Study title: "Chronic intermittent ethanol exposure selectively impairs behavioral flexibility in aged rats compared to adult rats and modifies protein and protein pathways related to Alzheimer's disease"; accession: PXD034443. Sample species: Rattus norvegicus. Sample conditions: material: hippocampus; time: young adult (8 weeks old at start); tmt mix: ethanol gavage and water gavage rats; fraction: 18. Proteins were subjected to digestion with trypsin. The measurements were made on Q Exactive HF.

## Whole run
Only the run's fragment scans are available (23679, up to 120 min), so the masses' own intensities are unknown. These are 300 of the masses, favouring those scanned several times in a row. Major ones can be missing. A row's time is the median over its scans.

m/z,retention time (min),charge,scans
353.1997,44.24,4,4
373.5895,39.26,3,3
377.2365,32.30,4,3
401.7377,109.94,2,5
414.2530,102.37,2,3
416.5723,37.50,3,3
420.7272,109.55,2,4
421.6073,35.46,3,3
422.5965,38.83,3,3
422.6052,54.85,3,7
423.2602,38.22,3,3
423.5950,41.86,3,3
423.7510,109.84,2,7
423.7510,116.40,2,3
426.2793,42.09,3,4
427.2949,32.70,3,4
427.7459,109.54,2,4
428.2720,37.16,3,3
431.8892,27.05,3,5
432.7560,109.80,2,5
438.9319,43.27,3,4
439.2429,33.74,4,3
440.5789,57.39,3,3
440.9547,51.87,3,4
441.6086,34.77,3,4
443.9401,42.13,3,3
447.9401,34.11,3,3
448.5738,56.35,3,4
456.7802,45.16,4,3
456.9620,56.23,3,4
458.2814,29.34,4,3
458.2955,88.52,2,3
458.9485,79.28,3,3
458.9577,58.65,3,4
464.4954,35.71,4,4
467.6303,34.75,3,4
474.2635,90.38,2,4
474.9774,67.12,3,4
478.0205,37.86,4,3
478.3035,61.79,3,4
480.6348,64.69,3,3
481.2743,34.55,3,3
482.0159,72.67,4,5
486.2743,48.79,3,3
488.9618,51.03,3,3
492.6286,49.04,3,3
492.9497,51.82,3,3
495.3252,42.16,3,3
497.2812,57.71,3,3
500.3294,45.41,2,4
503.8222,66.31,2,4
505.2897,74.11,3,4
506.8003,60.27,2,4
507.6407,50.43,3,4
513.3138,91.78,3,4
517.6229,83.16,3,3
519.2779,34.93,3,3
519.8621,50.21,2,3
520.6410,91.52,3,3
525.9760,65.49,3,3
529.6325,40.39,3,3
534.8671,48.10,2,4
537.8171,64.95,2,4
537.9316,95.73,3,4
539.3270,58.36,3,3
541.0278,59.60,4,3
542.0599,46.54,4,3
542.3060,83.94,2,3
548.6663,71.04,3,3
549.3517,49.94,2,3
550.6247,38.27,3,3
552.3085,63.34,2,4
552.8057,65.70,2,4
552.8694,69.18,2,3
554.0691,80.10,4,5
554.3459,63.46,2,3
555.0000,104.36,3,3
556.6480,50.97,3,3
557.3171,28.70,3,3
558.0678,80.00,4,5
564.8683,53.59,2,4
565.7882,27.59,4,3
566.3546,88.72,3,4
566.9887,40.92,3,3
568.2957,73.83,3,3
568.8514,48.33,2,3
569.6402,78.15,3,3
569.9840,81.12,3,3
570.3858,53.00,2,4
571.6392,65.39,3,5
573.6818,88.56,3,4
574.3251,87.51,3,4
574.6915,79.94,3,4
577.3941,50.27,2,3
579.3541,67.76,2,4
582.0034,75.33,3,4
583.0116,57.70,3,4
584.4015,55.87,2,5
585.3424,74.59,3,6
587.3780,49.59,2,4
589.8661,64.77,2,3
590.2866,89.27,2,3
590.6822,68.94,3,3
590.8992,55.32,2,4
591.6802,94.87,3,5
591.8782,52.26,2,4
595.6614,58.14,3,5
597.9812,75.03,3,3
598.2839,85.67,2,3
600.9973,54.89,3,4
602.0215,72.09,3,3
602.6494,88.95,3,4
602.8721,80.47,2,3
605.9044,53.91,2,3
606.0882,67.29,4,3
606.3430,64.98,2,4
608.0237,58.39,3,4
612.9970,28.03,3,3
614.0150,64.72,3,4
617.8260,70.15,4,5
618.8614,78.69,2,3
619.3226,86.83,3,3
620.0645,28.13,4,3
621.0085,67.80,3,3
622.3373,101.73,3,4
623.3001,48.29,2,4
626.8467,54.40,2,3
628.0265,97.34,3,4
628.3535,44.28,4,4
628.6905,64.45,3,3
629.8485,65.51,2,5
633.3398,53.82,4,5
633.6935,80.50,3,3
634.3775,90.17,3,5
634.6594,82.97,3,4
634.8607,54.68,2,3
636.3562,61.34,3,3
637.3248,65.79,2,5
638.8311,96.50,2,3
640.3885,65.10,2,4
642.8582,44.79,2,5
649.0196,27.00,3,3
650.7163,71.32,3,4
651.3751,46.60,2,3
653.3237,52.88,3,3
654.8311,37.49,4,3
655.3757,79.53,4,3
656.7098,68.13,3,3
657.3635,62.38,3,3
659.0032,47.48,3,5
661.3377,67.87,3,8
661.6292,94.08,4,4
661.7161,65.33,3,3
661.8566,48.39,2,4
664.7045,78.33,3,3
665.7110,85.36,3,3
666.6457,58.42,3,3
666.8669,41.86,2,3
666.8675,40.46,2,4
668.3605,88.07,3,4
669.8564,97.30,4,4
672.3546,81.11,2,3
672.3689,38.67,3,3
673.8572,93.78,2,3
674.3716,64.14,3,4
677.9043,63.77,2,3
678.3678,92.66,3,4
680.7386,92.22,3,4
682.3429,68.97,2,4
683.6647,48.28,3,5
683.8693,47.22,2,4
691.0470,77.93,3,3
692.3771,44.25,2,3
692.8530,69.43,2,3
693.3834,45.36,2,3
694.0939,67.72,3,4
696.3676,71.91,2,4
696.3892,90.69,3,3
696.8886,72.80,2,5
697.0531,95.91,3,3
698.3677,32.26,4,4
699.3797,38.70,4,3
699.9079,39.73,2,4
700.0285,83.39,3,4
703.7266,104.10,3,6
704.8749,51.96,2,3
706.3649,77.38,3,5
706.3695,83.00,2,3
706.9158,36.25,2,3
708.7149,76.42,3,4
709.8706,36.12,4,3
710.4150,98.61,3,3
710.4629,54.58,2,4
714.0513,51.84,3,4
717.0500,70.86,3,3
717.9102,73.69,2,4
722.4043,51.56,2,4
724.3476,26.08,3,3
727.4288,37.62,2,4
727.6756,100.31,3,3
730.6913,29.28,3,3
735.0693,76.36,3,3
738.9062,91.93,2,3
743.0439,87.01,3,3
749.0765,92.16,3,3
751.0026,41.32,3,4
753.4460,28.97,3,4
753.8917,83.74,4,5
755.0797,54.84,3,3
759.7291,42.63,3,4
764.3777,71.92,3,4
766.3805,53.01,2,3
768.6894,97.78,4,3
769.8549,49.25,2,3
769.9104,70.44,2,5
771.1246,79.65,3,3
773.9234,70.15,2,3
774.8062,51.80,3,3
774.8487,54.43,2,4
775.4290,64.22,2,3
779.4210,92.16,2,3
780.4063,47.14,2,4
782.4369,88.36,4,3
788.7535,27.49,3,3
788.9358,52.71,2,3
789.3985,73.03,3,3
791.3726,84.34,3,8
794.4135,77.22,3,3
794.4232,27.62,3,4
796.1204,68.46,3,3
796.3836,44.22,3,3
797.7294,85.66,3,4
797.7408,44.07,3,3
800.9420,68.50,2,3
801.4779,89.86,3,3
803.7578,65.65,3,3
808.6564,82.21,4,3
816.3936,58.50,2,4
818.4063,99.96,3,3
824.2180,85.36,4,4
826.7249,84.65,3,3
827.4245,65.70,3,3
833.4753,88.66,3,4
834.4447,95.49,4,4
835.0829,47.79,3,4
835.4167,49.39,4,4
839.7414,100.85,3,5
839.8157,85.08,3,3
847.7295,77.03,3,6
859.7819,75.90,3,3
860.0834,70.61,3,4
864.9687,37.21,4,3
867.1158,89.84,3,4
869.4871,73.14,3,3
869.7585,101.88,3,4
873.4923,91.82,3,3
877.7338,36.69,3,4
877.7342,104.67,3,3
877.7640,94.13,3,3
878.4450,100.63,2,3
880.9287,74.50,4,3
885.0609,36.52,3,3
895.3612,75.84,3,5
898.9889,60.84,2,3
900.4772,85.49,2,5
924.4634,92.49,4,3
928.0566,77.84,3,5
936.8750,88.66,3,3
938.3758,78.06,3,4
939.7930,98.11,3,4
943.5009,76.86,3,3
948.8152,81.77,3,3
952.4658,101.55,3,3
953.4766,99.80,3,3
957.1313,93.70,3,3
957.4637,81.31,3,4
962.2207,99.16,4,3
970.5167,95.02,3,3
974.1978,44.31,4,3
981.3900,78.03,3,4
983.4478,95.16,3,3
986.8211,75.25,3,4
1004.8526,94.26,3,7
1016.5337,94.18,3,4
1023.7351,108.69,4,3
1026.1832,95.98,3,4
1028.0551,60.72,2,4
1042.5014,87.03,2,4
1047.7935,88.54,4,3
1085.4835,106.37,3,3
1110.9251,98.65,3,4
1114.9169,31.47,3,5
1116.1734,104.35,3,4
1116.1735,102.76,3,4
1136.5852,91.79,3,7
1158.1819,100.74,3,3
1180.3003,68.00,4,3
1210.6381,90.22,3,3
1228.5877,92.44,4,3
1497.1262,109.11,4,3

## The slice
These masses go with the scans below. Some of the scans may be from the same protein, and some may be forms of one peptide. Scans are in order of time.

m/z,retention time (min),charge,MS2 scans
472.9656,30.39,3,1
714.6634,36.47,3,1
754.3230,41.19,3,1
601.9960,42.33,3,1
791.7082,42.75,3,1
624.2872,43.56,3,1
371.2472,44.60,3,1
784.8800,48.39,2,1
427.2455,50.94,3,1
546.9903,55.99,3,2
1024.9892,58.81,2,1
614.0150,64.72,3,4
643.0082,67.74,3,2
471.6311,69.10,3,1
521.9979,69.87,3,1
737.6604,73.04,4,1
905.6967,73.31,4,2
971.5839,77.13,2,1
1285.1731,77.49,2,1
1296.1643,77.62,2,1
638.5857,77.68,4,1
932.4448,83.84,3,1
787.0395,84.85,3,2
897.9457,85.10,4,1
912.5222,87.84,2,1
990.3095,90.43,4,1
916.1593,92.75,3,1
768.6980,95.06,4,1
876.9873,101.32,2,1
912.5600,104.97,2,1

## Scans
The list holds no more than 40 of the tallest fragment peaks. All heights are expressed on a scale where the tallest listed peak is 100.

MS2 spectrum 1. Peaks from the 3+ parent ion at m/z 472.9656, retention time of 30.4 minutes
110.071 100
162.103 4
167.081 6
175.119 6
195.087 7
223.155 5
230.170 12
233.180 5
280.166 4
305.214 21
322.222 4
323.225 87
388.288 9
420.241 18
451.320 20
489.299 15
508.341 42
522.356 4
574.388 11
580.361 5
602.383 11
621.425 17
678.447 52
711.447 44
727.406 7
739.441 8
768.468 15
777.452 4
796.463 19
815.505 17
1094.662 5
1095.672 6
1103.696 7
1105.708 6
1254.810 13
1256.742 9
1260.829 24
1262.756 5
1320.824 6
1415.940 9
Peak assignments:
451.32	y1
508.34	y2
621.43	y3
678.45	y4
815.51	y5
489.30	b2
602.38	b3
739.44	b4
796.46	b5
574.39	a3
711.45	a4
768.47	a5
195.09	int HG
110.07	imm(H)
305.21	cleaved tag
Sequence: [TMTpro]-PSLHGLGK[TMTpro] (confidence 99%)
Protein: Kinase non-catalytic C-lobe domain-containing protein 1 (Kndc1, D4A8Q2)

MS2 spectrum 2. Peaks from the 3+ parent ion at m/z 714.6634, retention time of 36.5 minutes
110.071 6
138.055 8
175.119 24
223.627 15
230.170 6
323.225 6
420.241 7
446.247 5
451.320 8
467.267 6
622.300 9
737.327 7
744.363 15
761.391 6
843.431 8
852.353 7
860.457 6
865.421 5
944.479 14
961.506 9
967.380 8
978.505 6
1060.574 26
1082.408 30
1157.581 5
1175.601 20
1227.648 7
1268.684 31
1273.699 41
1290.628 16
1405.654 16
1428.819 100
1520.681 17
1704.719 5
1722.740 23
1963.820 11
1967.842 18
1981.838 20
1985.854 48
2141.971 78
Peak assignments:
175.12	y1
446.25	y3
223.63	y3^2
761.39	y6
860.46	y7
961.51	y8
1060.57	y9
1175.60	y10
1290.63	y11
1405.65	y12
1520.68	y13
1722.74	y15
420.24	b1
622.30	b3
737.33	b4
852.35	b5
967.38	b6
1082.41	b7
744.36	y6-NH3
843.43	y7-NH3
944.48	y8-NH3
1157.58	y10-H2O
1704.72	y15-H2O
2141.97	precursor
Sequence: [TMTpro]-DSDDDDDVTVTVDRDR (confidence 99%)
Protein: Syntaxin-1A (Stx1a, P32851)

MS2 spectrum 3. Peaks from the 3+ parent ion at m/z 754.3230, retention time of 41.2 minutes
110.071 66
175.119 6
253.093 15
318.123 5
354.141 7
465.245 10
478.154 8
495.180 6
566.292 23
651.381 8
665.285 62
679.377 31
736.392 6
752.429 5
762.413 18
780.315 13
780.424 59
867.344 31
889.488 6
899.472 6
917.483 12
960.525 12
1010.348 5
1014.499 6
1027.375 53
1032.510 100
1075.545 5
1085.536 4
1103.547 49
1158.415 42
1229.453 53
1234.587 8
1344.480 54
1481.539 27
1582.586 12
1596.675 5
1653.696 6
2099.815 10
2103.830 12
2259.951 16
Peak assignments:
175.12	y1
495.18	y3
665.29	y5
780.32	y6
867.34	y7
1027.38	y8
1158.42	y9
1229.45	y10
1344.48	y11
1481.54	y12
1582.59	y13
465.25	b1
566.29	b2
679.38	b3
780.42	b4
917.48	b5
1032.51	b6
1103.55	b7
1234.59	b8
1596.68	b11
1653.70	b12
318.12	y2-NH3
478.15	y3-NH3
1010.35	y8-NH3
762.41	b4-H2O
899.47	b5-H2O
1014.50	b6-H2O
1085.54	b7-H2O
651.38	a3
752.43	a4
889.49	a5
1075.55	a7
253.09	int HD
354.14	int THD
110.07	imm(H)
Sequence: [TMTpro]-C[Carbamidomethyl]TLTHDAMC[Carbamidomethyl]SDGLC[Carbamidomethyl]C[Carbamidomethyl]R (confidence 99%)
Protein: ADAM metallopeptidase domain 11 (Adam11, D4A6U1)

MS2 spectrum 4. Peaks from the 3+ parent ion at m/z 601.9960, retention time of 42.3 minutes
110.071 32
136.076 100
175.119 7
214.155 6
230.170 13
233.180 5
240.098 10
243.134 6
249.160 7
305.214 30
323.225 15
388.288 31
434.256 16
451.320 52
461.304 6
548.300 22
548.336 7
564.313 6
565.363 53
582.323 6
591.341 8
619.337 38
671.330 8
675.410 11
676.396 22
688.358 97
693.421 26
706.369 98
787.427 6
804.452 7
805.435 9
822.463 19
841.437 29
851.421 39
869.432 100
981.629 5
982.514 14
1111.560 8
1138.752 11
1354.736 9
Peak assignments:
451.32	y1
565.36	y2
693.42	y3
822.46	y4
434.26	b1
548.30	b2
619.34	b3
706.37	b4
869.43	b5
982.51	b6
1111.56	b7
548.34	y2-NH3
675.41	y3-H2O
676.40	y3-NH3
804.45	y4-H2O
805.44	y4-NH3
688.36	b4-H2O
851.42	b5-H2O
591.34	a3
841.44	a5
243.13	int IE
136.08	imm(Y)
305.21	cleaved tag
Sequence: [TMTpro]-ENASYIEQNK[TMTpro] (confidence 99%)
Protein: Discs large MAGUK scaffold protein 2 (Dlg2, A0A8I5ZK38)

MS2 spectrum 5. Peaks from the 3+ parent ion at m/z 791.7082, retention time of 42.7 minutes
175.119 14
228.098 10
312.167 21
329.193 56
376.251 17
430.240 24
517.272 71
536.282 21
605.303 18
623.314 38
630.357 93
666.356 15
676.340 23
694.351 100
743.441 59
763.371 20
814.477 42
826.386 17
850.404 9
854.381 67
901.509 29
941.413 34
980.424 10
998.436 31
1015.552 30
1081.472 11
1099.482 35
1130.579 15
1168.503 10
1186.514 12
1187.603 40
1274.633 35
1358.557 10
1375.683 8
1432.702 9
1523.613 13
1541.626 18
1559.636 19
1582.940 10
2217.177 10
Peak assignments:
175.12	y1
329.19	y3
430.24	y4
517.27	y5
630.36	y6
743.44	y7
814.48	y8
901.51	y9
1015.55	y10
1130.58	y11
1187.60	y12
1274.63	y13
1375.68	y14
1432.70	y15
376.25	b1
536.28	b2
623.31	b3
694.35	b4
854.38	b5
941.41	b6
998.44	b7
1099.48	b8
1186.51	b9
1358.56	b11
1559.64	b13
312.17	y3-NH3
605.30	b3-H2O
676.34	b4-H2O
980.42	b7-H2O
1081.47	b8-H2O
1168.50	b9-H2O
1541.63	b13-H2O
666.36	a4
826.39	a5
Sequence: [TMTpro]-AC[Carbamidomethyl]SAC[Carbamidomethyl]SGTSGDNSAIISTPGR (confidence 99%)
Protein: Phosphodiesterase (Pde4a, A0A8I6ALZ5)

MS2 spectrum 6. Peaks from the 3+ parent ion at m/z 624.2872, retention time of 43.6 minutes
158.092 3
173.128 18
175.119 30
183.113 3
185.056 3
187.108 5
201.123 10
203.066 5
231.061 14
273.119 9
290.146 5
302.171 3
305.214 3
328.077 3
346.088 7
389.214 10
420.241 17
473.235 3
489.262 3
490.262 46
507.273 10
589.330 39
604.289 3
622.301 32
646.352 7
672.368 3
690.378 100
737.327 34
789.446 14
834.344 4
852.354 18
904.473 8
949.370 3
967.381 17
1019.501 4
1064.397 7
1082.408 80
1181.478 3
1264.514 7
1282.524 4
Relative to scan 2, the neutral mass is about 271.13 Da lighter. Recurring here: that scan's b1, b3, b4, b5, b6, b7 and y1. Moved by the same mass: scan 2's y6 to 490.26 (y4 here), y7 to 589.33 (y5 here), y8 to 690.38 (y6 here), y9 to 789.45 (y7 here), y10 to 904.47 (y8 here).
Peak assignments:
175.12	y1
290.15	y2
389.21	y3
490.26	y4
589.33	y5
690.38	y6
789.45	y7
904.47	y8
1019.50	y9
420.24	b1
507.27	b2
622.30	b3
737.33	b4
852.35	b5
967.38	b6
1082.41	b7
1181.48	b8
1282.52	b9
158.09	y1-NH3
273.12	y2-NH3
473.24	y4-NH3
672.37	y6-H2O
489.26	b2-H2O
604.29	b3-H2O
834.34	b5-H2O
949.37	b6-H2O
1064.40	b7-H2O
1264.51	b9-H2O
173.13	int VT-CO
183.11	int VT-H2O
185.06	int SD-H2O
201.12	int VT
203.07	int SD
231.06	int DD
302.17	int TVT
346.09	int DDD
305.21	cleaved tag
Sequence: [TMTpro]-DSDDDDDVTVTVDR (confidence 99%)
Protein: Syntaxin-1A (Stx1a, P32851)

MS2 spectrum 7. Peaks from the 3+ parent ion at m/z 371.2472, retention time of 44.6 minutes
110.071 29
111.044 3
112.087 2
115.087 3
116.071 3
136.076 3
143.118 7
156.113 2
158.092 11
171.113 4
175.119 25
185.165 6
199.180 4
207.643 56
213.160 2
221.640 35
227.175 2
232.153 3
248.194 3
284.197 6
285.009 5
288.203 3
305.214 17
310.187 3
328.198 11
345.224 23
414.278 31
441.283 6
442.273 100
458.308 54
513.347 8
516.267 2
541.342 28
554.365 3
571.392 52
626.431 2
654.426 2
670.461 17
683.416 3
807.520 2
Peak assignments:
175.12	y1
288.20	y2
345.22	y3
458.31	y4
571.39	y5
670.46	y6
442.27	b1
221.64	b1^2
541.34	b2
654.43	b3
158.09	y1-NH3
328.20	y3-NH3
441.28	y4-NH3
554.37	y5-NH3
414.28	a1
513.35	a2
626.43	a3
143.12	int LG-CO
171.11	int LG
185.17	int VL-CO
199.18	int LL-CO
213.16	int VL
227.18	int LL
284.20	int LLG
110.07	imm(H)
112.09	imm(R-NH3)
305.21	cleaved tag
Sequence: [TMTpro]-HVLLGLR (confidence 90%)
Protein: FERM domain-containing protein 8 (Frmd8, Q5U2R3)

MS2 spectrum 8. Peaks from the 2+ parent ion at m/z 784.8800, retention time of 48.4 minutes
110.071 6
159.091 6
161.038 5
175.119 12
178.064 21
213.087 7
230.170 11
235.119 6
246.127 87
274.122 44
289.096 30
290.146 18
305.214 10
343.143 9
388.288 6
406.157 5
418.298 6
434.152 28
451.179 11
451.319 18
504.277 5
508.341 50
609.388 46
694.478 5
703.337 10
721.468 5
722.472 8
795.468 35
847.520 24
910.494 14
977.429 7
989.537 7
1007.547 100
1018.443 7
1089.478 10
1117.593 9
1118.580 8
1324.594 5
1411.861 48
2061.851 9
Peak assignments:
451.32	y1
508.34	y2
609.39	y3
795.47	y4
910.49	y5
1007.55	y6
504.28	y6^2
274.12	b2
434.15	b3
989.54	y6-H2O
1117.59	y7-H2O
1118.58	y7-NH3
246.13	a2
406.16	a3
213.09	int PD
289.10	int C[Carbamidomethyl]Q
159.09	imm(W)
305.21	cleaved tag
Sequence: C[Carbamidomethyl]IC[Carbamidomethyl]QPDWTGK[TMTpro] (confidence 99%)
Protein: ADAM metallopeptidase domain 11 (Adam11, D4A6U1)

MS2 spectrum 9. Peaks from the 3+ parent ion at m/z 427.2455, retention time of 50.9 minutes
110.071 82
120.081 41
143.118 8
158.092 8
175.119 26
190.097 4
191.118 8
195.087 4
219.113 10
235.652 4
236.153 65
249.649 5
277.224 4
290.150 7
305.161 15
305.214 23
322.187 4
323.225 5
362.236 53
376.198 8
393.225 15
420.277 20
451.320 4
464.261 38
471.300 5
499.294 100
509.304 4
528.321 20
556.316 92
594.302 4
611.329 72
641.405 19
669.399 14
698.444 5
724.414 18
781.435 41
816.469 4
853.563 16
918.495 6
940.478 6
Peak assignments:
175.12	y1
322.19	y2
393.23	y3
464.26	y4
611.33	y5
724.41	y6
781.44	y7
918.50	y8
362.24	b1
499.29	b2
556.32	b3
669.40	b4
816.47	b5
158.09	y1-NH3
305.16	y2-NH3
376.20	y3-NH3
594.30	y5-NH3
471.30	a2
528.32	a3
641.41	a4
191.12	int FA-CO
195.09	int HG
219.11	int FA
290.15	int FAA
110.07	imm(H)
120.08	imm(F)
305.21	cleaved tag
Sequence: [TMTpro]-GHGLFAAFR (confidence 99%)
Protein: FERM domain-containing protein 8 (Frmd8, Q5U2R3)

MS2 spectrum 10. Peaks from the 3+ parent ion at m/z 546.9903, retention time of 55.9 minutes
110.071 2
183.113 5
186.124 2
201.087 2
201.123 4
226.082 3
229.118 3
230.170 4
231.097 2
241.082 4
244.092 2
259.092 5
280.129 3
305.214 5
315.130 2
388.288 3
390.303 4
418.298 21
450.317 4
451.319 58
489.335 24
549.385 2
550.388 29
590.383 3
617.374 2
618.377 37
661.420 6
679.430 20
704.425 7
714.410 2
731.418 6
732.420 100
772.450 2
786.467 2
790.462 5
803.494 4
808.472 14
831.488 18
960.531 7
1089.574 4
Peak assignments:
451.32	y1
550.39	y2
679.43	y3
808.47	y4
418.30	b1
489.34	b2
618.38	b3
732.42	b4
831.49	b5
960.53	b6
1089.57	b7
661.42	y3-H2O
790.46	y4-H2O
714.41	b4-H2O
390.30	a1
590.38	a3
704.43	a4
803.49	a5
201.09	int AE
201.12	int VE-CO
226.08	int EN-H2O
229.12	int VE
231.10	int EE-CO
241.08	int EE-H2O
244.09	int EN
259.09	int EE
315.13	int AEN
305.21	cleaved tag
Sequence: [TMTpro]-IAENVEEVK[TMTpro] (confidence 99%)
Protein: Syntaxin-1A (Stx1a, P32851)

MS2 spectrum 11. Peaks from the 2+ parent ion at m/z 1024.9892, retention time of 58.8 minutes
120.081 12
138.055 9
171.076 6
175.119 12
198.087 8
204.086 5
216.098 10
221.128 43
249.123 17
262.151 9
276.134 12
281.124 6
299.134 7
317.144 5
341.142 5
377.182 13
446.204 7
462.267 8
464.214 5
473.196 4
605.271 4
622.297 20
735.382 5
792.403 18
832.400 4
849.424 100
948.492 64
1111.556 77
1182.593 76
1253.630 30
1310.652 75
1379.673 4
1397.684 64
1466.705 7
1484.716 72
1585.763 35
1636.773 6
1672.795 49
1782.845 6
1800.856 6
Peak assignments:
175.12	y1
262.15	y2
462.27	y4
622.30	y5
735.38	y6
792.40	y7
849.42	y8
948.49	y9
1111.56	y10
1182.59	y11
1253.63	y12
1310.65	y13
1397.68	y14
1484.72	y15
1585.76	y16
1672.80	y17
1800.86	y18
249.12	b2
377.18	b3
464.21	b4
605.27	y5-NH3
832.40	y8-NH3
1379.67	y14-H2O
1466.71	y15-H2O
1782.85	y18-H2O
446.20	b4-H2O
221.13	a2
198.09	int QS-H2O
216.10	int QS
276.13	int FQ
299.13	int QST-H2O
317.14	int QST
120.08	imm(F)
Sequence: TFQSTSSGAAYVGGIC[Carbamidomethyl]SLSR (confidence 99%)
Protein: ADAM metallopeptidase domain 11 (Adam11, D4A6U1)

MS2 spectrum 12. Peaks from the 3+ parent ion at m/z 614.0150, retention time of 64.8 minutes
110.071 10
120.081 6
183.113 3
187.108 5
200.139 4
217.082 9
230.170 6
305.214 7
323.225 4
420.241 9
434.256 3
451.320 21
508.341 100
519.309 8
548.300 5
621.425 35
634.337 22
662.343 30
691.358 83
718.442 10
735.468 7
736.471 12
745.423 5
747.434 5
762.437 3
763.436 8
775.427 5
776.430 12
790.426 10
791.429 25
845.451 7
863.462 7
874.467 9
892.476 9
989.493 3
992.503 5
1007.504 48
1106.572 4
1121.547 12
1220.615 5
Peak assignments:
451.32	y1
508.34	y2
621.43	y3
735.47	y4
420.24	b1
519.31	b2
634.34	b3
691.36	b4
790.43	b5
718.44	y4-NH3
762.44	a5
217.08	int TD
305.21	cleaved tag
Sequence: [TMTpro]-DVDGVTDVNLGK[TMTpro] (confidence 99%)
Protein: Monofunctional C1-tetrahydrofolate synthase, mitochondrial (Mthfd1l, B2GUZ3)

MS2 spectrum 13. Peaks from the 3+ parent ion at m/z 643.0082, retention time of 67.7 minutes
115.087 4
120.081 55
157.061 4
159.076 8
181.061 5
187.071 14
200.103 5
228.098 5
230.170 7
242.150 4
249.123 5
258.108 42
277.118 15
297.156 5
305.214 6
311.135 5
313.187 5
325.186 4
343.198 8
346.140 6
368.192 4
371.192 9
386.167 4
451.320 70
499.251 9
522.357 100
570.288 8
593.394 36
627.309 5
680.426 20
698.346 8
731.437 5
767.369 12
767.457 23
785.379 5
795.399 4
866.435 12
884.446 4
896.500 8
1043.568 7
Peak assignments:
451.32	y1
522.36	y2
593.39	y3
680.43	y4
767.46	y5
896.50	y6
1043.57	y7
187.07	b2
258.11	b3
371.19	b4
499.25	b5
570.29	b6
627.31	b7
698.35	b8
785.38	b9
884.45	b10
767.37	b9-H2O
866.44	b10-H2O
159.08	a2
343.20	a4
200.10	int QA
242.15	int LQ
249.12	int FE-CO
277.12	int FE
313.19	int ALQ
120.08	imm(F)
305.21	cleaved tag
Sequence: ADALQAGASVFESSAAK[TMTpro] (confidence 99%)
Protein: Vesicle-associated membrane protein 1 (Vamp1, Q63666)

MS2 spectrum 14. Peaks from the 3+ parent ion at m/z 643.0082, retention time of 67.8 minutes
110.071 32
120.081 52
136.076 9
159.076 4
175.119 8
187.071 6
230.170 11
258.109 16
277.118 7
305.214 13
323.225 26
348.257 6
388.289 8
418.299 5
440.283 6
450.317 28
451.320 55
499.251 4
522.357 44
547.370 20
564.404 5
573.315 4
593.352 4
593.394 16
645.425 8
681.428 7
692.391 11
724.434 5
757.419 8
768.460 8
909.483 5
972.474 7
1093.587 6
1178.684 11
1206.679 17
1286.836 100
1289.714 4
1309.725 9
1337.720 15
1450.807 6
Same precursor as scan 13 and at about the same time. Recurring here: scan 13's b2, b3, b5, y1, y2 and y3.
Peak assignments:
451.32	y1
522.36	y2
593.39	y3
187.07	b2
258.11	b3
499.25	b5
159.08	a2
120.08	imm(F)
305.21	cleaved tag
Sequence: ADALQAGASVFESSAAK[TMTpro] (confidence 90%)
Protein: Vesicle-associated membrane protein 1 (Vamp1, Q63666)

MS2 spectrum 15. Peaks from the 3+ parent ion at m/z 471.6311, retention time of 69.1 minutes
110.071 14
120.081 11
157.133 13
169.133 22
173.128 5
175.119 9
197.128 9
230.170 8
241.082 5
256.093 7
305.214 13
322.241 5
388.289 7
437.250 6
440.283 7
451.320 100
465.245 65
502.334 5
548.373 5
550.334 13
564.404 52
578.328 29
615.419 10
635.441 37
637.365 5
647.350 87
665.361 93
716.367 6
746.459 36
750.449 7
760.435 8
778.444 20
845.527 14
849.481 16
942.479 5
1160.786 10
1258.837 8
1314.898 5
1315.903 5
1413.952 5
Peak assignments:
451.32	y1
564.40	y2
635.44	y3
465.25	b1
578.33	b2
665.36	b3
778.44	b4
849.48	b5
647.35	b3-H2O
760.44	b4-H2O
437.25	a1
550.33	a2
637.37	a3
750.45	a4
305.21	cleaved tag
Sequence: [TMTpro]-C[Carbamidomethyl]ISIALK[TMTpro] (confidence 99%)
Protein: DnaJ (Hsp40) homolog, subfamily B, member 12 (Dnajb12, Q5FVC4)

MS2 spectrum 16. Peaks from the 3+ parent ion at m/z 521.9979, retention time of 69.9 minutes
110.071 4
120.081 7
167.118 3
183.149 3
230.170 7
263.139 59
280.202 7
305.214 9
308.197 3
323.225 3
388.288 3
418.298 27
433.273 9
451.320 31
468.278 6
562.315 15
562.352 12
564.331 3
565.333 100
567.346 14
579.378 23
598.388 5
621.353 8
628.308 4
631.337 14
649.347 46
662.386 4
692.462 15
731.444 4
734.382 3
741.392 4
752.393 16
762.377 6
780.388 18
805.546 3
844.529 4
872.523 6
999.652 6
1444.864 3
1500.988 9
Peak assignments:
451.32	y1
579.38	y2
692.46	y3
805.55	y4
999.65	y6
418.30	b1
565.33	b2
662.39	b3
872.52	b5
562.35	y2-NH3
598.39	b3-CH4SO
844.53	a5
308.20	int PPL
305.21	cleaved tag
Sequence: [TMTpro]-LM[Oxidation]PPLIQK[TMTpro] (confidence 99%)
Protein: Transportin-1 (Tnpo1, F1LQP9)

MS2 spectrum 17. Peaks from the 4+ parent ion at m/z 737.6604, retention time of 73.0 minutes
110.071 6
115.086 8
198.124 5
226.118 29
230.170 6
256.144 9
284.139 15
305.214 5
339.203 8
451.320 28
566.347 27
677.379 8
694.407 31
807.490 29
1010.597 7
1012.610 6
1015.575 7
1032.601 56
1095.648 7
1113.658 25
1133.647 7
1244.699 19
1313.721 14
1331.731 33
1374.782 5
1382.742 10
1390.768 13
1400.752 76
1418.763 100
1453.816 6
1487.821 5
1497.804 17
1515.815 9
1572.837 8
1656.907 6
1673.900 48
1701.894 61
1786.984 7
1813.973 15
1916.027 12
Peak assignments:
451.32	y1
566.35	y2
694.41	y3
807.49	y4
1032.60	y6
1133.65	y7
1012.61	b4
1113.66	b5
1244.70	b6
1331.73	b7
1418.76	b8
1515.82	b9
1701.89	b10
1916.03	b12
677.38	y3-NH3
1015.58	y6-NH3
1095.65	b5-H2O
1313.72	b7-H2O
1400.75	b8-H2O
1497.80	b9-H2O
1390.77	a8
1487.82	a9
1673.90	a10
198.12	int PQ-CO
226.12	int PQ
256.14	int PW-CO
284.14	int PW
339.20	int PQL
305.21	cleaved tag
Sequence: [TMTpro]-K[TMTpro]GSMTMSSPWITPQLQDK[TMTpro] (confidence 99%)
Protein: Monofunctional C1-tetrahydrofolate synthase, mitochondrial (Mthfd1l, B2GUZ3)

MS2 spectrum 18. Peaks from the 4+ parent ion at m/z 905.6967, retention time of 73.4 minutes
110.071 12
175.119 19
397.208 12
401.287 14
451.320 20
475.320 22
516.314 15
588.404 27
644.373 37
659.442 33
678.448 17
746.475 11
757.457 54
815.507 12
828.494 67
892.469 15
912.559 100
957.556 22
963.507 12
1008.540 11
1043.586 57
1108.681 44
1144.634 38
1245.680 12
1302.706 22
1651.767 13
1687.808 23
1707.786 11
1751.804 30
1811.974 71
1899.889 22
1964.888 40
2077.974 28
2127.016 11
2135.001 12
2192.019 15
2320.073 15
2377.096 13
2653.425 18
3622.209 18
Peak assignments:
175.12	y1
401.29	y3
516.31	y4
644.37	y5
757.46	y6
828.49	y7
1043.59	y9
1144.63	y10
1245.68	y11
1302.71	y12
475.32	b2
588.40	b3
659.44	b4
746.48	b5
1008.54	b7
110.07	imm(H)
Sequence: [TMTpro]-AVLASM[Oxidation]DNENM[Oxidation]HTPDIGGQGTTSQAIQDIIR (confidence 99%)
Protein: Isocitrate dehydrogenase [NAD] subunit gamma 1, mitochondrial (Idh3g, P41565)

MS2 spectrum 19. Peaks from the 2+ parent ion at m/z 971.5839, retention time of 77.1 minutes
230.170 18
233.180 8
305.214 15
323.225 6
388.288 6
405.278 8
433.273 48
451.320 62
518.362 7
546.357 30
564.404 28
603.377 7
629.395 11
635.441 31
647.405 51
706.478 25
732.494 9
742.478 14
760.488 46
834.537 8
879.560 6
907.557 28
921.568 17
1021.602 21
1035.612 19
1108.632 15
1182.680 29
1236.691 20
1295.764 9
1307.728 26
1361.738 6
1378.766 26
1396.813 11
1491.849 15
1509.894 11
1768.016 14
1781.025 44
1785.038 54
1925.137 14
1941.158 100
Peak assignments:
451.32	y1
564.40	y2
635.44	y3
706.48	y4
834.54	y5
921.57	y6
1035.61	y7
1182.68	y8
1295.76	y9
1396.81	y10
1509.89	y11
433.27	b1
546.36	b2
647.41	b3
760.49	b4
907.56	b5
1021.60	b6
1108.63	b7
1236.69	b8
1307.73	b9
1378.77	b10
1491.85	b11
629.40	b3-H2O
742.48	b4-H2O
1361.74	b10-NH3
405.28	a1
518.36	a2
732.49	a4
879.56	a5
305.21	cleaved tag
Sequence: [TMTpro]-QLTIFNSQAAIK[TMTpro] (confidence 99%)
Protein: Neurexin-2 (Nrxn2, Q63374)

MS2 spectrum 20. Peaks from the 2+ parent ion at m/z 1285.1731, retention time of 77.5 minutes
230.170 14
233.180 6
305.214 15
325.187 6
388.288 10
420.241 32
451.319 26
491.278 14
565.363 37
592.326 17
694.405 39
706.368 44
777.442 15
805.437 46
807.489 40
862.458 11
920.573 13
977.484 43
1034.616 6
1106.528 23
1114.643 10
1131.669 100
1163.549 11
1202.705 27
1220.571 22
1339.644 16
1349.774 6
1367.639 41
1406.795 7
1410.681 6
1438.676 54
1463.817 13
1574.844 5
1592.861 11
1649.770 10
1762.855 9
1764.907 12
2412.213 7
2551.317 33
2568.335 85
Peak assignments:
451.32	y1
565.36	y2
694.41	y3
807.49	y4
920.57	y5
1034.62	y6
1131.67	y7
1202.71	y8
1349.77	y9
1406.80	y10
1463.82	y11
1592.86	y12
1764.91	y14
420.24	b1
491.28	b2
592.33	b3
706.37	b4
805.44	b5
862.46	b6
977.48	b7
1106.53	b8
1163.55	b9
1220.57	b10
1367.64	b11
1438.68	b12
1649.77	b14
1762.86	b15
1114.64	y7-NH3
1574.84	y12-H2O
777.44	a5
1339.64	a11
1410.68	a12
325.19	int PNI
305.21	cleaved tag
Sequence: [TMTpro]-DATNVGDEGGFAPNILENK[TMTpro] (confidence 99%)
Protein: Alpha-enolase (Eno1, P04764)

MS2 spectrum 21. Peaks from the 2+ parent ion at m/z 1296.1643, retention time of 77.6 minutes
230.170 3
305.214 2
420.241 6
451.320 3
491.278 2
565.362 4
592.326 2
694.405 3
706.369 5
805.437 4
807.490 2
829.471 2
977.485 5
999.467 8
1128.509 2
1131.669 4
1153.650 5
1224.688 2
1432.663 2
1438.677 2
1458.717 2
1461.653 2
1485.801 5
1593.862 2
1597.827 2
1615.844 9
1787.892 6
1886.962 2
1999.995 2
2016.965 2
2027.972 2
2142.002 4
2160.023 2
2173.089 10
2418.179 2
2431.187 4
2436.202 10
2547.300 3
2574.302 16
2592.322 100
Relative to scan 20, this peptide measures about 21.98 Da heavier. The peaks in common include scan 20's b2, b3, b4, b5, b7, b12, y1 and y2. Shifted by that mass: that scan's y4 to 829.47, y7 to 1153.65, y8 to 1224.69, y11 to 1485.80.
Peak assignments:
451.32	y1
565.36	y2
829.47	y4
1153.65	y7
1224.69	y8
1485.80	y11
2000.00	y16
420.24	b1
491.28	b2
592.33	b3
706.37	b4
805.44	b5
977.49	b7
1438.68	b12
1597.83	y12-NH3
305.21	cleaved tag
Sequence: [TMTpro]-DATNVGDEGGFAPNILENK[TMTpro] with a sodium ion in place of a proton (+21.982 Da) (unlocalised) (confidence 90%)
Protein: Alpha-enolase (Eno1, P04764)

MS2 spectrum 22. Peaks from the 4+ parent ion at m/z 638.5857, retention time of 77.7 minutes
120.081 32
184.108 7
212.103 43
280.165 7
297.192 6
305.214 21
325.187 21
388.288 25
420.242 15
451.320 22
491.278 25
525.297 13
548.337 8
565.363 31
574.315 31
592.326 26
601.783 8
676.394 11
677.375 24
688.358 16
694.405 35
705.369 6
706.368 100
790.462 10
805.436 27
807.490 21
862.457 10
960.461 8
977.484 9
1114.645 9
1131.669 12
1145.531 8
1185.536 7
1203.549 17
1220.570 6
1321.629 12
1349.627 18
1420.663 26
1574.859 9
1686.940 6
Compared with scan 20, this peptide measures about 18.02 Da lighter. Recurring here: scan 20's b5, b6, b7, y1, y2, y3, y4 and y7. Shifted by that mass: scan 20's b9 to 1145.53, b11 to 1349.63, b12 to 1420.66, y12 to 1574.86.
Peak assignments:
451.32	y1
565.36	y2
694.41	y3
807.49	y4
1131.67	y7
1574.86	y12
420.24	b1
491.28	b2
592.33	b3
706.37	b4
805.44	b5
862.46	b6
977.48	b7
1145.53	b9
1349.63	b11
1420.66	b12
548.34	y2-NH3
676.39	y3-H2O
677.38	y3-NH3
790.46	y4-NH3
1114.65	y7-NH3
574.32	b3-H2O
688.36	b4-H2O
960.46	b7-NH3
1185.54	b10-NH3
1321.63	a11
184.11	int PN-CO
212.10	int PN
325.19	int PNI
120.08	imm(F)
305.21	cleaved tag
Sequence: [TMTpro]-DATNVGDE[Dehydrated]GGFAPNILENK[TMTpro] (confidence 85%)
Protein: Alpha-enolase (Eno1, P04764)

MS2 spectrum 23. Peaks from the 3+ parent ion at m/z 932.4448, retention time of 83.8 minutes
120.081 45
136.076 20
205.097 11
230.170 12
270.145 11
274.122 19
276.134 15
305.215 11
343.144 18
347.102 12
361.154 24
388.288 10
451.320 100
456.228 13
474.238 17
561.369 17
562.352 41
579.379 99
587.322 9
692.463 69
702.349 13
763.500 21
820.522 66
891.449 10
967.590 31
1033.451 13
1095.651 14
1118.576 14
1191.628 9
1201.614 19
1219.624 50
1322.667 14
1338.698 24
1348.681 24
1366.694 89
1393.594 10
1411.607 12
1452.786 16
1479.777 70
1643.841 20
Peak assignments:
451.32	y1
579.38	y2
692.46	y3
763.50	y4
820.52	y5
967.59	y6
1095.65	y8
274.12	b2
361.15	b3
474.24	b4
587.32	b5
702.35	b6
1033.45	b9
1411.61	b12
561.37	y2-H2O
562.35	y2-NH3
343.14	b3-H2O
456.23	b4-H2O
1393.59	b12-H2O
205.10	int FG
276.13	int GAF
347.10	int C[Carbamidomethyl]EG
120.08	imm(F)
136.08	imm(Y)
305.22	cleaved tag
Sequence: LC[Carbamidomethyl]SLLDSEDYNTC[Carbamidomethyl]EGAFGALQK[TMTpro] (confidence 99%)
Protein: Transportin-1 (Tnpo1, F1LQP9)

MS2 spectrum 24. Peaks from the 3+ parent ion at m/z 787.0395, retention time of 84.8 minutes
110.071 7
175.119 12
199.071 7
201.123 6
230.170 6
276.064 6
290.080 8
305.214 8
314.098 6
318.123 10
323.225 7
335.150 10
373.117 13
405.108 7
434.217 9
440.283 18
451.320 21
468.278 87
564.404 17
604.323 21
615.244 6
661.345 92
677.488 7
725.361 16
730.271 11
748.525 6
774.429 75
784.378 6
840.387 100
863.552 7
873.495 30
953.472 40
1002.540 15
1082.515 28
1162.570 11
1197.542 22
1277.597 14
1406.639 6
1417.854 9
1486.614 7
Peak assignments:
175.12	y1
335.15	y2
434.22	y3
604.32	y5
661.35	y6
774.43	y7
873.50	y8
1002.54	y9
1162.57	y10
1277.60	y11
1406.64	y12
468.28	b1
725.36	b3
840.39	b4
953.47	b5
1082.52	b6
1197.54	b7
1486.61	b9
318.12	y2-NH3
440.28	a1
276.06	int C[Carbamidomethyl]D
290.08	int C[Carbamidomethyl]E
373.12	int PC[Carbamidomethyl]D
405.11	int EDC[Carbamidomethyl]
615.24	int PC[Carbamidomethyl]DLE
730.27	int PC[Carbamidomethyl]DLED
305.21	cleaved tag
Sequence: [TMTpro]-YPC[Carbamidomethyl]DLEDC[Carbamidomethyl]EVLGGLVC[Carbamidomethyl]R (confidence 99%)
Protein: FERM domain-containing protein 8 (Frmd8, Q5U2R3)

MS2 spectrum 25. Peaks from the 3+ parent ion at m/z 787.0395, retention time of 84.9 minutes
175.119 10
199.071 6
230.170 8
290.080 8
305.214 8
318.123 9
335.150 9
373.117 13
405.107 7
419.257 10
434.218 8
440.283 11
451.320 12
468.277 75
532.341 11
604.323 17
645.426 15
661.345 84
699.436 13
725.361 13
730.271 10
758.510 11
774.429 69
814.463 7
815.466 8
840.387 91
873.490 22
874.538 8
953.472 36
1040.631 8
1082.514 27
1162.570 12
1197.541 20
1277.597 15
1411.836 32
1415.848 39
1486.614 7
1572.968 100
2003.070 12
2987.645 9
Same precursor as scan 24 and at about the same time. Recurring here: scan 24's y2, y3, y5, y6, y7, y8, y10 and y11.
Peak assignments:
175.12	y1
335.15	y2
434.22	y3
604.32	y5
661.35	y6
774.43	y7
873.49	y8
1162.57	y10
1277.60	y11
468.28	b1
725.36	b3
840.39	b4
953.47	b5
1082.51	b6
1197.54	b7
1486.61	b9
318.12	y2-NH3
440.28	a1
290.08	int C[Carbamidomethyl]E
373.12	int PC[Carbamidomethyl]D
405.11	int EDC[Carbamidomethyl]
730.27	int PC[Carbamidomethyl]DLED
305.21	cleaved tag
Sequence: [TMTpro]-YPC[Carbamidomethyl]DLEDC[Carbamidomethyl]EVLGGLVC[Carbamidomethyl]R (confidence 99%)
Protein: FERM domain-containing protein 8 (Frmd8, Q5U2R3)

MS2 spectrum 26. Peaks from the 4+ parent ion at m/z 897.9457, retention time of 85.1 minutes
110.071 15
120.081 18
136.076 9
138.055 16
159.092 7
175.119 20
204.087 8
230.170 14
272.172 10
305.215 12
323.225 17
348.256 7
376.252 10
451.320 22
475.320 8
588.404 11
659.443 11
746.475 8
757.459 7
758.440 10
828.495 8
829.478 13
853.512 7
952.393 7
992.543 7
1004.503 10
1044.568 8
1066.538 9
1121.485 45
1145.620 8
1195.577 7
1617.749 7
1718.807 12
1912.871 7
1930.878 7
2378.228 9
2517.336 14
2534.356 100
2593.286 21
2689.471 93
Relative to scan 18, the neutral mass is about 31.00 Da lighter. The peaks in common include scan 18's b2, b3, b4, b5 and y1.
Peak assignments:
175.12	y1
758.44	y6
829.48	y7
1044.57	y9
1145.62	y10
376.25	b1
475.32	b2
588.40	b3
659.44	b4
746.48	b5
992.54	b7
1718.81	b13
1912.87	b15-H2O
348.26	a1
110.07	imm(H)
305.22	cleaved tag
Sequence: [TMTpro]-AVLASMDNENMHTPDIGGQGTTSQAIQ[Deamidated]DIIR (confidence 55%); [TMTpro]-AVLASMDNENMHTPDIGGQGTTSQ[Deamidated]AIQDIIR (confidence 30%)
The peaks do not settle the modification site.
Protein: Isocitrate dehydrogenase [NAD] subunit gamma 1, mitochondrial (Idh3g, P41565)

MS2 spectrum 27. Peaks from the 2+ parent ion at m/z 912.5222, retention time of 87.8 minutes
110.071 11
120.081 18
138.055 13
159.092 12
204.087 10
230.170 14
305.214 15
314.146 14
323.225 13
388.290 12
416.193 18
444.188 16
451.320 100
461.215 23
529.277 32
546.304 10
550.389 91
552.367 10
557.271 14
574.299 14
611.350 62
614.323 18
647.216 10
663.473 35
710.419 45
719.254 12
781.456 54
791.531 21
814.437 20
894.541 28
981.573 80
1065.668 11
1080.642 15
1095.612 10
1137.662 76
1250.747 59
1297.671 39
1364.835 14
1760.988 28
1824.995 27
Peak assignments:
451.32	y1
611.35	y2
710.42	y3
781.46	y4
894.54	y5
981.57	y6
1080.64	y7
1137.66	y8
1250.75	y9
461.22	b5
574.30	b6
444.19	b5-NH3
557.27	b6-NH3
546.30	a6
314.15	int GANA
120.08	imm(F)
305.21	cleaved tag
Sequence: FGANAILGVSLAVC[Carbamidomethyl]K[TMTpro] (confidence 99%)
Protein: Alpha-enolase (Eno1, P04764) (or a close relative)

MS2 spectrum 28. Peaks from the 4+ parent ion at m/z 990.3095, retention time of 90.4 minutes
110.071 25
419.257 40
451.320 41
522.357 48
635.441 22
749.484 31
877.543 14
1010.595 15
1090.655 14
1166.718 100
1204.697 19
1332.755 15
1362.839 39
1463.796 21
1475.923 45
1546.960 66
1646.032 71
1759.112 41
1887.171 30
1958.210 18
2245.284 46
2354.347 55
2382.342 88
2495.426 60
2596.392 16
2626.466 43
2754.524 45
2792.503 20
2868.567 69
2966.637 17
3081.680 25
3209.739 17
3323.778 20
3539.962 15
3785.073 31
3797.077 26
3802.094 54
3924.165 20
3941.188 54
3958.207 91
Peak assignments:
451.32	y1
522.36	y2
635.44	y3
749.48	y4
877.54	y5
1090.66	y7
1204.70	y8
1332.76	y9
1463.80	y10
2596.39	y21
2792.50	y23
3539.96	y27
419.26	b1
1166.72	b5
1362.84	b7
1475.92	b8
1546.96	b9
1646.03	b10
1759.11	b11
1887.17	b12
1958.21	b13
2245.28	b16
2382.34	b17
2495.43	b18
2626.47	b19
2754.52	b20
2868.57	b21
3081.68	b23
3209.74	b24
3323.78	b25
2354.35	a17
3958.21	precursor
110.07	imm(H)
Sequence: [TMTpro]-NPAFK[TMTpro]PVLAVIQAGDDHLMQNVNQNLAK[TMTpro] (confidence 99%)
Protein: Monofunctional C1-tetrahydrofolate synthase, mitochondrial (Mthfd1l, B2GUZ3)

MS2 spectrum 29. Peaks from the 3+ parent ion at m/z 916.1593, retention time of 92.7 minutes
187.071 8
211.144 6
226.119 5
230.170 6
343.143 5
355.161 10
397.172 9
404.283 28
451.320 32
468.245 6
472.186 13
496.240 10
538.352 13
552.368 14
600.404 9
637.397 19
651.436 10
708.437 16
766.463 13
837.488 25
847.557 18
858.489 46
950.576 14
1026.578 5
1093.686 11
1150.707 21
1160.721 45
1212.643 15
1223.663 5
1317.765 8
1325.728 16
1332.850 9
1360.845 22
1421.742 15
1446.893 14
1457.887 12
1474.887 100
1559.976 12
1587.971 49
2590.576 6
Peak assignments:
451.32	y1
637.40	y2
708.44	y3
1421.74	y9
404.28	b1
600.40	b3
858.49	b5
1026.58	b7
1212.64	b9
1325.73	b10
226.12	int PAG
343.14	int PMN
355.16	int EPAG
468.25	int PAGEL
472.19	int PMNE
Sequence: [TMTpro]-VPVEEPAGELPMNEIEAWK[TMTpro] (confidence 99%)
Protein: 5'-3' exonuclease PLD3 (Pld3, Q5FVH2)
Another precursor seems to contribute: [TMTpro]-K[TMTpro]EGGLGPLNIPLLADVTK[TMTpro]/3 at m/z 916.57, with y2 552.37, y3 651.44, y4 766.46, b5 1093.69, b6 1150.71, y8 1160.72, b8 1360.85, b9 1474.89, b10 1587.97

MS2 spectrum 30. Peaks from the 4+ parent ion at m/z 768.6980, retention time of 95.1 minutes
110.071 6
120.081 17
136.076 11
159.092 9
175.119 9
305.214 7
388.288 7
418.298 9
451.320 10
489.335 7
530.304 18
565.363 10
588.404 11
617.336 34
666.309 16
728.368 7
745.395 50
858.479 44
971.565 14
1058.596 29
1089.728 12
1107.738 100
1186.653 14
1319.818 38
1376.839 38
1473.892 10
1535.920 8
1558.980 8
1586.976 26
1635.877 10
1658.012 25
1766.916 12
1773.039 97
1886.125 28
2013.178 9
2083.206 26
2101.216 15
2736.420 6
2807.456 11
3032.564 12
Peak assignments:
175.12	y1
530.30	y5
617.34	y6
745.40	y7
858.48	y8
971.57	y9
1058.60	y10
1186.65	y11
418.30	b1
489.34	b2
588.40	b3
1107.74	b5
1319.82	b7
1376.84	b8
1473.89	b9
1586.98	b10
1658.01	b11
1773.04	b12
1886.13	b13
2101.22	b15
728.37	y7-NH3
1089.73	b5-H2O
2083.21	b15-H2O
1558.98	a10
305.21	cleaved tag
Sequence: [TMTpro]-IAVSK[TMTpro]PN[Deamidated]GPLADLQSLLQSGAQVR (confidence 95%)
Protein: 5'-3' exonuclease PLD3 (Pld3, Q5FVH2)

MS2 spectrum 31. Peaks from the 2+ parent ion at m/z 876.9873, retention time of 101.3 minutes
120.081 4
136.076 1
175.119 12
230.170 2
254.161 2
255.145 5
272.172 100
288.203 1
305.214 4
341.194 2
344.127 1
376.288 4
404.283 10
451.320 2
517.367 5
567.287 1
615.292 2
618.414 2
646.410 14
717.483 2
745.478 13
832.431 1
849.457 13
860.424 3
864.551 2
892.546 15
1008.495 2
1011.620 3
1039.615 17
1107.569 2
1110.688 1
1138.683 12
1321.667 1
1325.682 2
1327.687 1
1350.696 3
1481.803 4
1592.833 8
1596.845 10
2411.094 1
Peak assignments:
175.12	y1
272.17	y2
615.29	y5
1008.50	y8
1107.57	y9
404.28	b1
517.37	b2
646.41	b3
745.48	b4
892.55	b5
1039.62	b6
1138.68	b7
1481.80	b10
254.16	y2-H2O
255.15	y2-NH3
376.29	a1
618.41	a3
717.48	a4
864.55	a5
1011.62	a6
1110.69	a7
344.13	int PMD
120.08	imm(F)
305.21	cleaved tag
Sequence: [TMTpro]-VLEVFFVPMDPR (confidence 99%)
Protein: Ubiquitin carboxyl-terminal hydrolase 11 (Usp11, Q5D006)

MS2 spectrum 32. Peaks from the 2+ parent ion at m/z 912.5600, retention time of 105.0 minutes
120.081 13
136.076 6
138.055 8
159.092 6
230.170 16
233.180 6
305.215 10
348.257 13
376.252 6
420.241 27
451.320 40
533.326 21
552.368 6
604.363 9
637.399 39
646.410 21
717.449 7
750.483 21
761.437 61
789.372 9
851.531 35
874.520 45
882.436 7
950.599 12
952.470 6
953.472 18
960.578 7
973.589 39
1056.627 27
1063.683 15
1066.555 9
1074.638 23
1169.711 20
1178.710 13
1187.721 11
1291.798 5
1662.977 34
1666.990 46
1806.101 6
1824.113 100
Peak assignments:
451.32	y1
637.40	y2
750.48	y3
851.53	y4
950.60	y5
1063.68	y6
1178.71	y7
1291.80	y8
420.24	b1
533.33	b2
646.41	b3
761.44	b4
874.52	b5
973.59	b6
1074.64	b7
1187.72	b8
1056.63	b7-H2O
1169.71	b8-H2O
1824.11	precursor
159.09	imm(W)
305.22	cleaved tag
Sequence: [TMTpro]-DLIDLVTLWK[TMTpro] (confidence 99%)
Protein: F-box protein 44 (Fbxo44, D4A6R1)

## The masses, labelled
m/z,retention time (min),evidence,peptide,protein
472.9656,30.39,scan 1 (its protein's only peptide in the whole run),[TMTpro]-PSLHGLGK[TMTpro],Kndc1 (rests on one peptide)
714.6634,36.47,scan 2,[TMTpro]-DSDDDDDVTVTVDRDR,Stx1a
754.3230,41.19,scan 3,[TMTpro]-C[Carbamidomethyl]TLTHDAMC[Carbamidomethyl]SDGLC[Carbamidomethyl]C[Carbamidomethyl]R,Adam11
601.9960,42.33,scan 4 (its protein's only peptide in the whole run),[TMTpro]-ENASYIEQNK[TMTpro],Dlg2 (rests on one peptide)
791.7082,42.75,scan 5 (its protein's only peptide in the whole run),[TMTpro]-AC[Carbamidomethyl]SAC[Carbamidomethyl]SGTSGDNSAIISTPGR,Pde4a (rests on one peptide)
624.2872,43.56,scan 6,[TMTpro]-DSDDDDDVTVTVDR,Stx1a
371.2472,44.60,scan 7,[TMTpro]-HVLLGLR,Frmd8
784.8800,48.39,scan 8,C[Carbamidomethyl]IC[Carbamidomethyl]QPDWTGK[TMTpro],Adam11
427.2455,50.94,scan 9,[TMTpro]-GHGLFAAFR,Frmd8
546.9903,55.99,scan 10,[TMTpro]-IAENVEEVK[TMTpro],Stx1a
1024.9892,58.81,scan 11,TFQSTSSGAAYVGGIC[Carbamidomethyl]SLSR,Adam11
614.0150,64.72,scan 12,[TMTpro]-DVDGVTDVNLGK[TMTpro],Mthfd1l
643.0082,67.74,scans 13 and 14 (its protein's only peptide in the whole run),ADALQAGASVFESSAAK[TMTpro],Vamp1 (rests on one peptide)
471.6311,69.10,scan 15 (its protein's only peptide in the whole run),[TMTpro]-C[Carbamidomethyl]ISIALK[TMTpro],Dnajb12 (rests on one peptide)
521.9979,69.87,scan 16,[TMTpro]-LM[Oxidation]PPLIQK[TMTpro],Tnpo1
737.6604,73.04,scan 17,[TMTpro]-K[TMTpro]GSMTMSSPWITPQLQDK[TMTpro],Mthfd1l
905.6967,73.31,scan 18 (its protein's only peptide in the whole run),[TMTpro]-AVLASM[Oxidation]DNENM[Oxidation]HTPDIGGQGTTSQAIQDIIR,Idh3g (rests on one peptide)
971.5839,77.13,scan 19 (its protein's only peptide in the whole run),[TMTpro]-QLTIFNSQAAIK[TMTpro],Nrxn2 (rests on one peptide)
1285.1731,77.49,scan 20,[TMTpro]-DATNVGDEGGFAPNILENK[TMTpro],Eno1
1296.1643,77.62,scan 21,[TMTpro]-DATNVGDEGGFAPNILENK[TMTpro] + a sodium ion in place of a proton (+21.982 Da) (site open),Eno1
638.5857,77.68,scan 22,[TMTpro]-DATNVGDE[Dehydrated]GGFAPNILENK[TMTpro],Eno1
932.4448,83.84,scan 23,LC[Carbamidomethyl]SLLDSEDYNTC[Carbamidomethyl]EGAFGALQK[TMTpro],Tnpo1
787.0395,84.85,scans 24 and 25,[TMTpro]-YPC[Carbamidomethyl]DLEDC[Carbamidomethyl]EVLGGLVC[Carbamidomethyl]R,Frmd8
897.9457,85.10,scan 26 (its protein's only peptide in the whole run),[TMTpro]-AVLASMDNENMHTPDIGGQGTTSQAIQ[Deamidated]DIIR (site uncertain),Idh3g (rests on one peptide)
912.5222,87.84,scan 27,FGANAILGVSLAVC[Carbamidomethyl]K[TMTpro],Eno1 (or a close relative)
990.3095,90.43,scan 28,[TMTpro]-NPAFK[TMTpro]PVLAVIQAGDDHLMQNVNQNLAK[TMTpro],Mthfd1l
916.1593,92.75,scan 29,[TMTpro]-VPVEEPAGELPMNEIEAWK[TMTpro],Pld3
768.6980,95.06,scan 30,[TMTpro]-IAVSK[TMTpro]PN[Deamidated]GPLADLQSLLQSGAQVR,Pld3
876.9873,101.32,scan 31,[TMTpro]-VLEVFFVPMDPR,Usp11
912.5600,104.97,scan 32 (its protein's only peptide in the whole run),[TMTpro]-DLIDLVTLWK[TMTpro],Fbxo44 (rests on one peptide)

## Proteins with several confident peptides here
- Scans 2, 6 and 10: 3 peptides of Syntaxin-1A (Stx1a, P32851). These scans cover residues 13-28 and 47-55 of its 288 residues.
- Scans 3, 8 and 11: 3 peptides of ADAM metallopeptidase domain 11 (Adam11, D4A6U1). These scans cover residues 299-318, 442-457 and 663-672 of its 794 residues.
- Scans 7, 9, 24 and 25: 3 peptides of FERM domain-containing protein 8 (Frmd8, Q5U2R3). These scans cover residues 161-177, 209-217 and 311-317 of its 466 residues.
- Scans 12, 17 and 28: 3 peptides of Monofunctional C1-tetrahydrofolate synthase, mitochondrial (Mthfd1l, B2GUZ3). These scans cover residues 92-119, 177-188 and 242-259 of its 977 residues.
- Scans 16 and 23: 2 peptides of Transportin-1 (Tnpo1, F1LQP9). These scans cover residues 119-140 and 551-558 of its 913 residues.
- Scans 20, 21, 22 and 27: 2 peptides of Alpha-enolase (Eno1, P04764). These scans cover residues 106-120 and 203-221 of its 434 residues. 1 of the peptides could also come from a close relative.
- Scans 29 and 30: 2 peptides of 5'-3' exonuclease PLD3 (Pld3, Q5FVH2). These scans cover residues 12-30 and 163-186 of its 488 residues.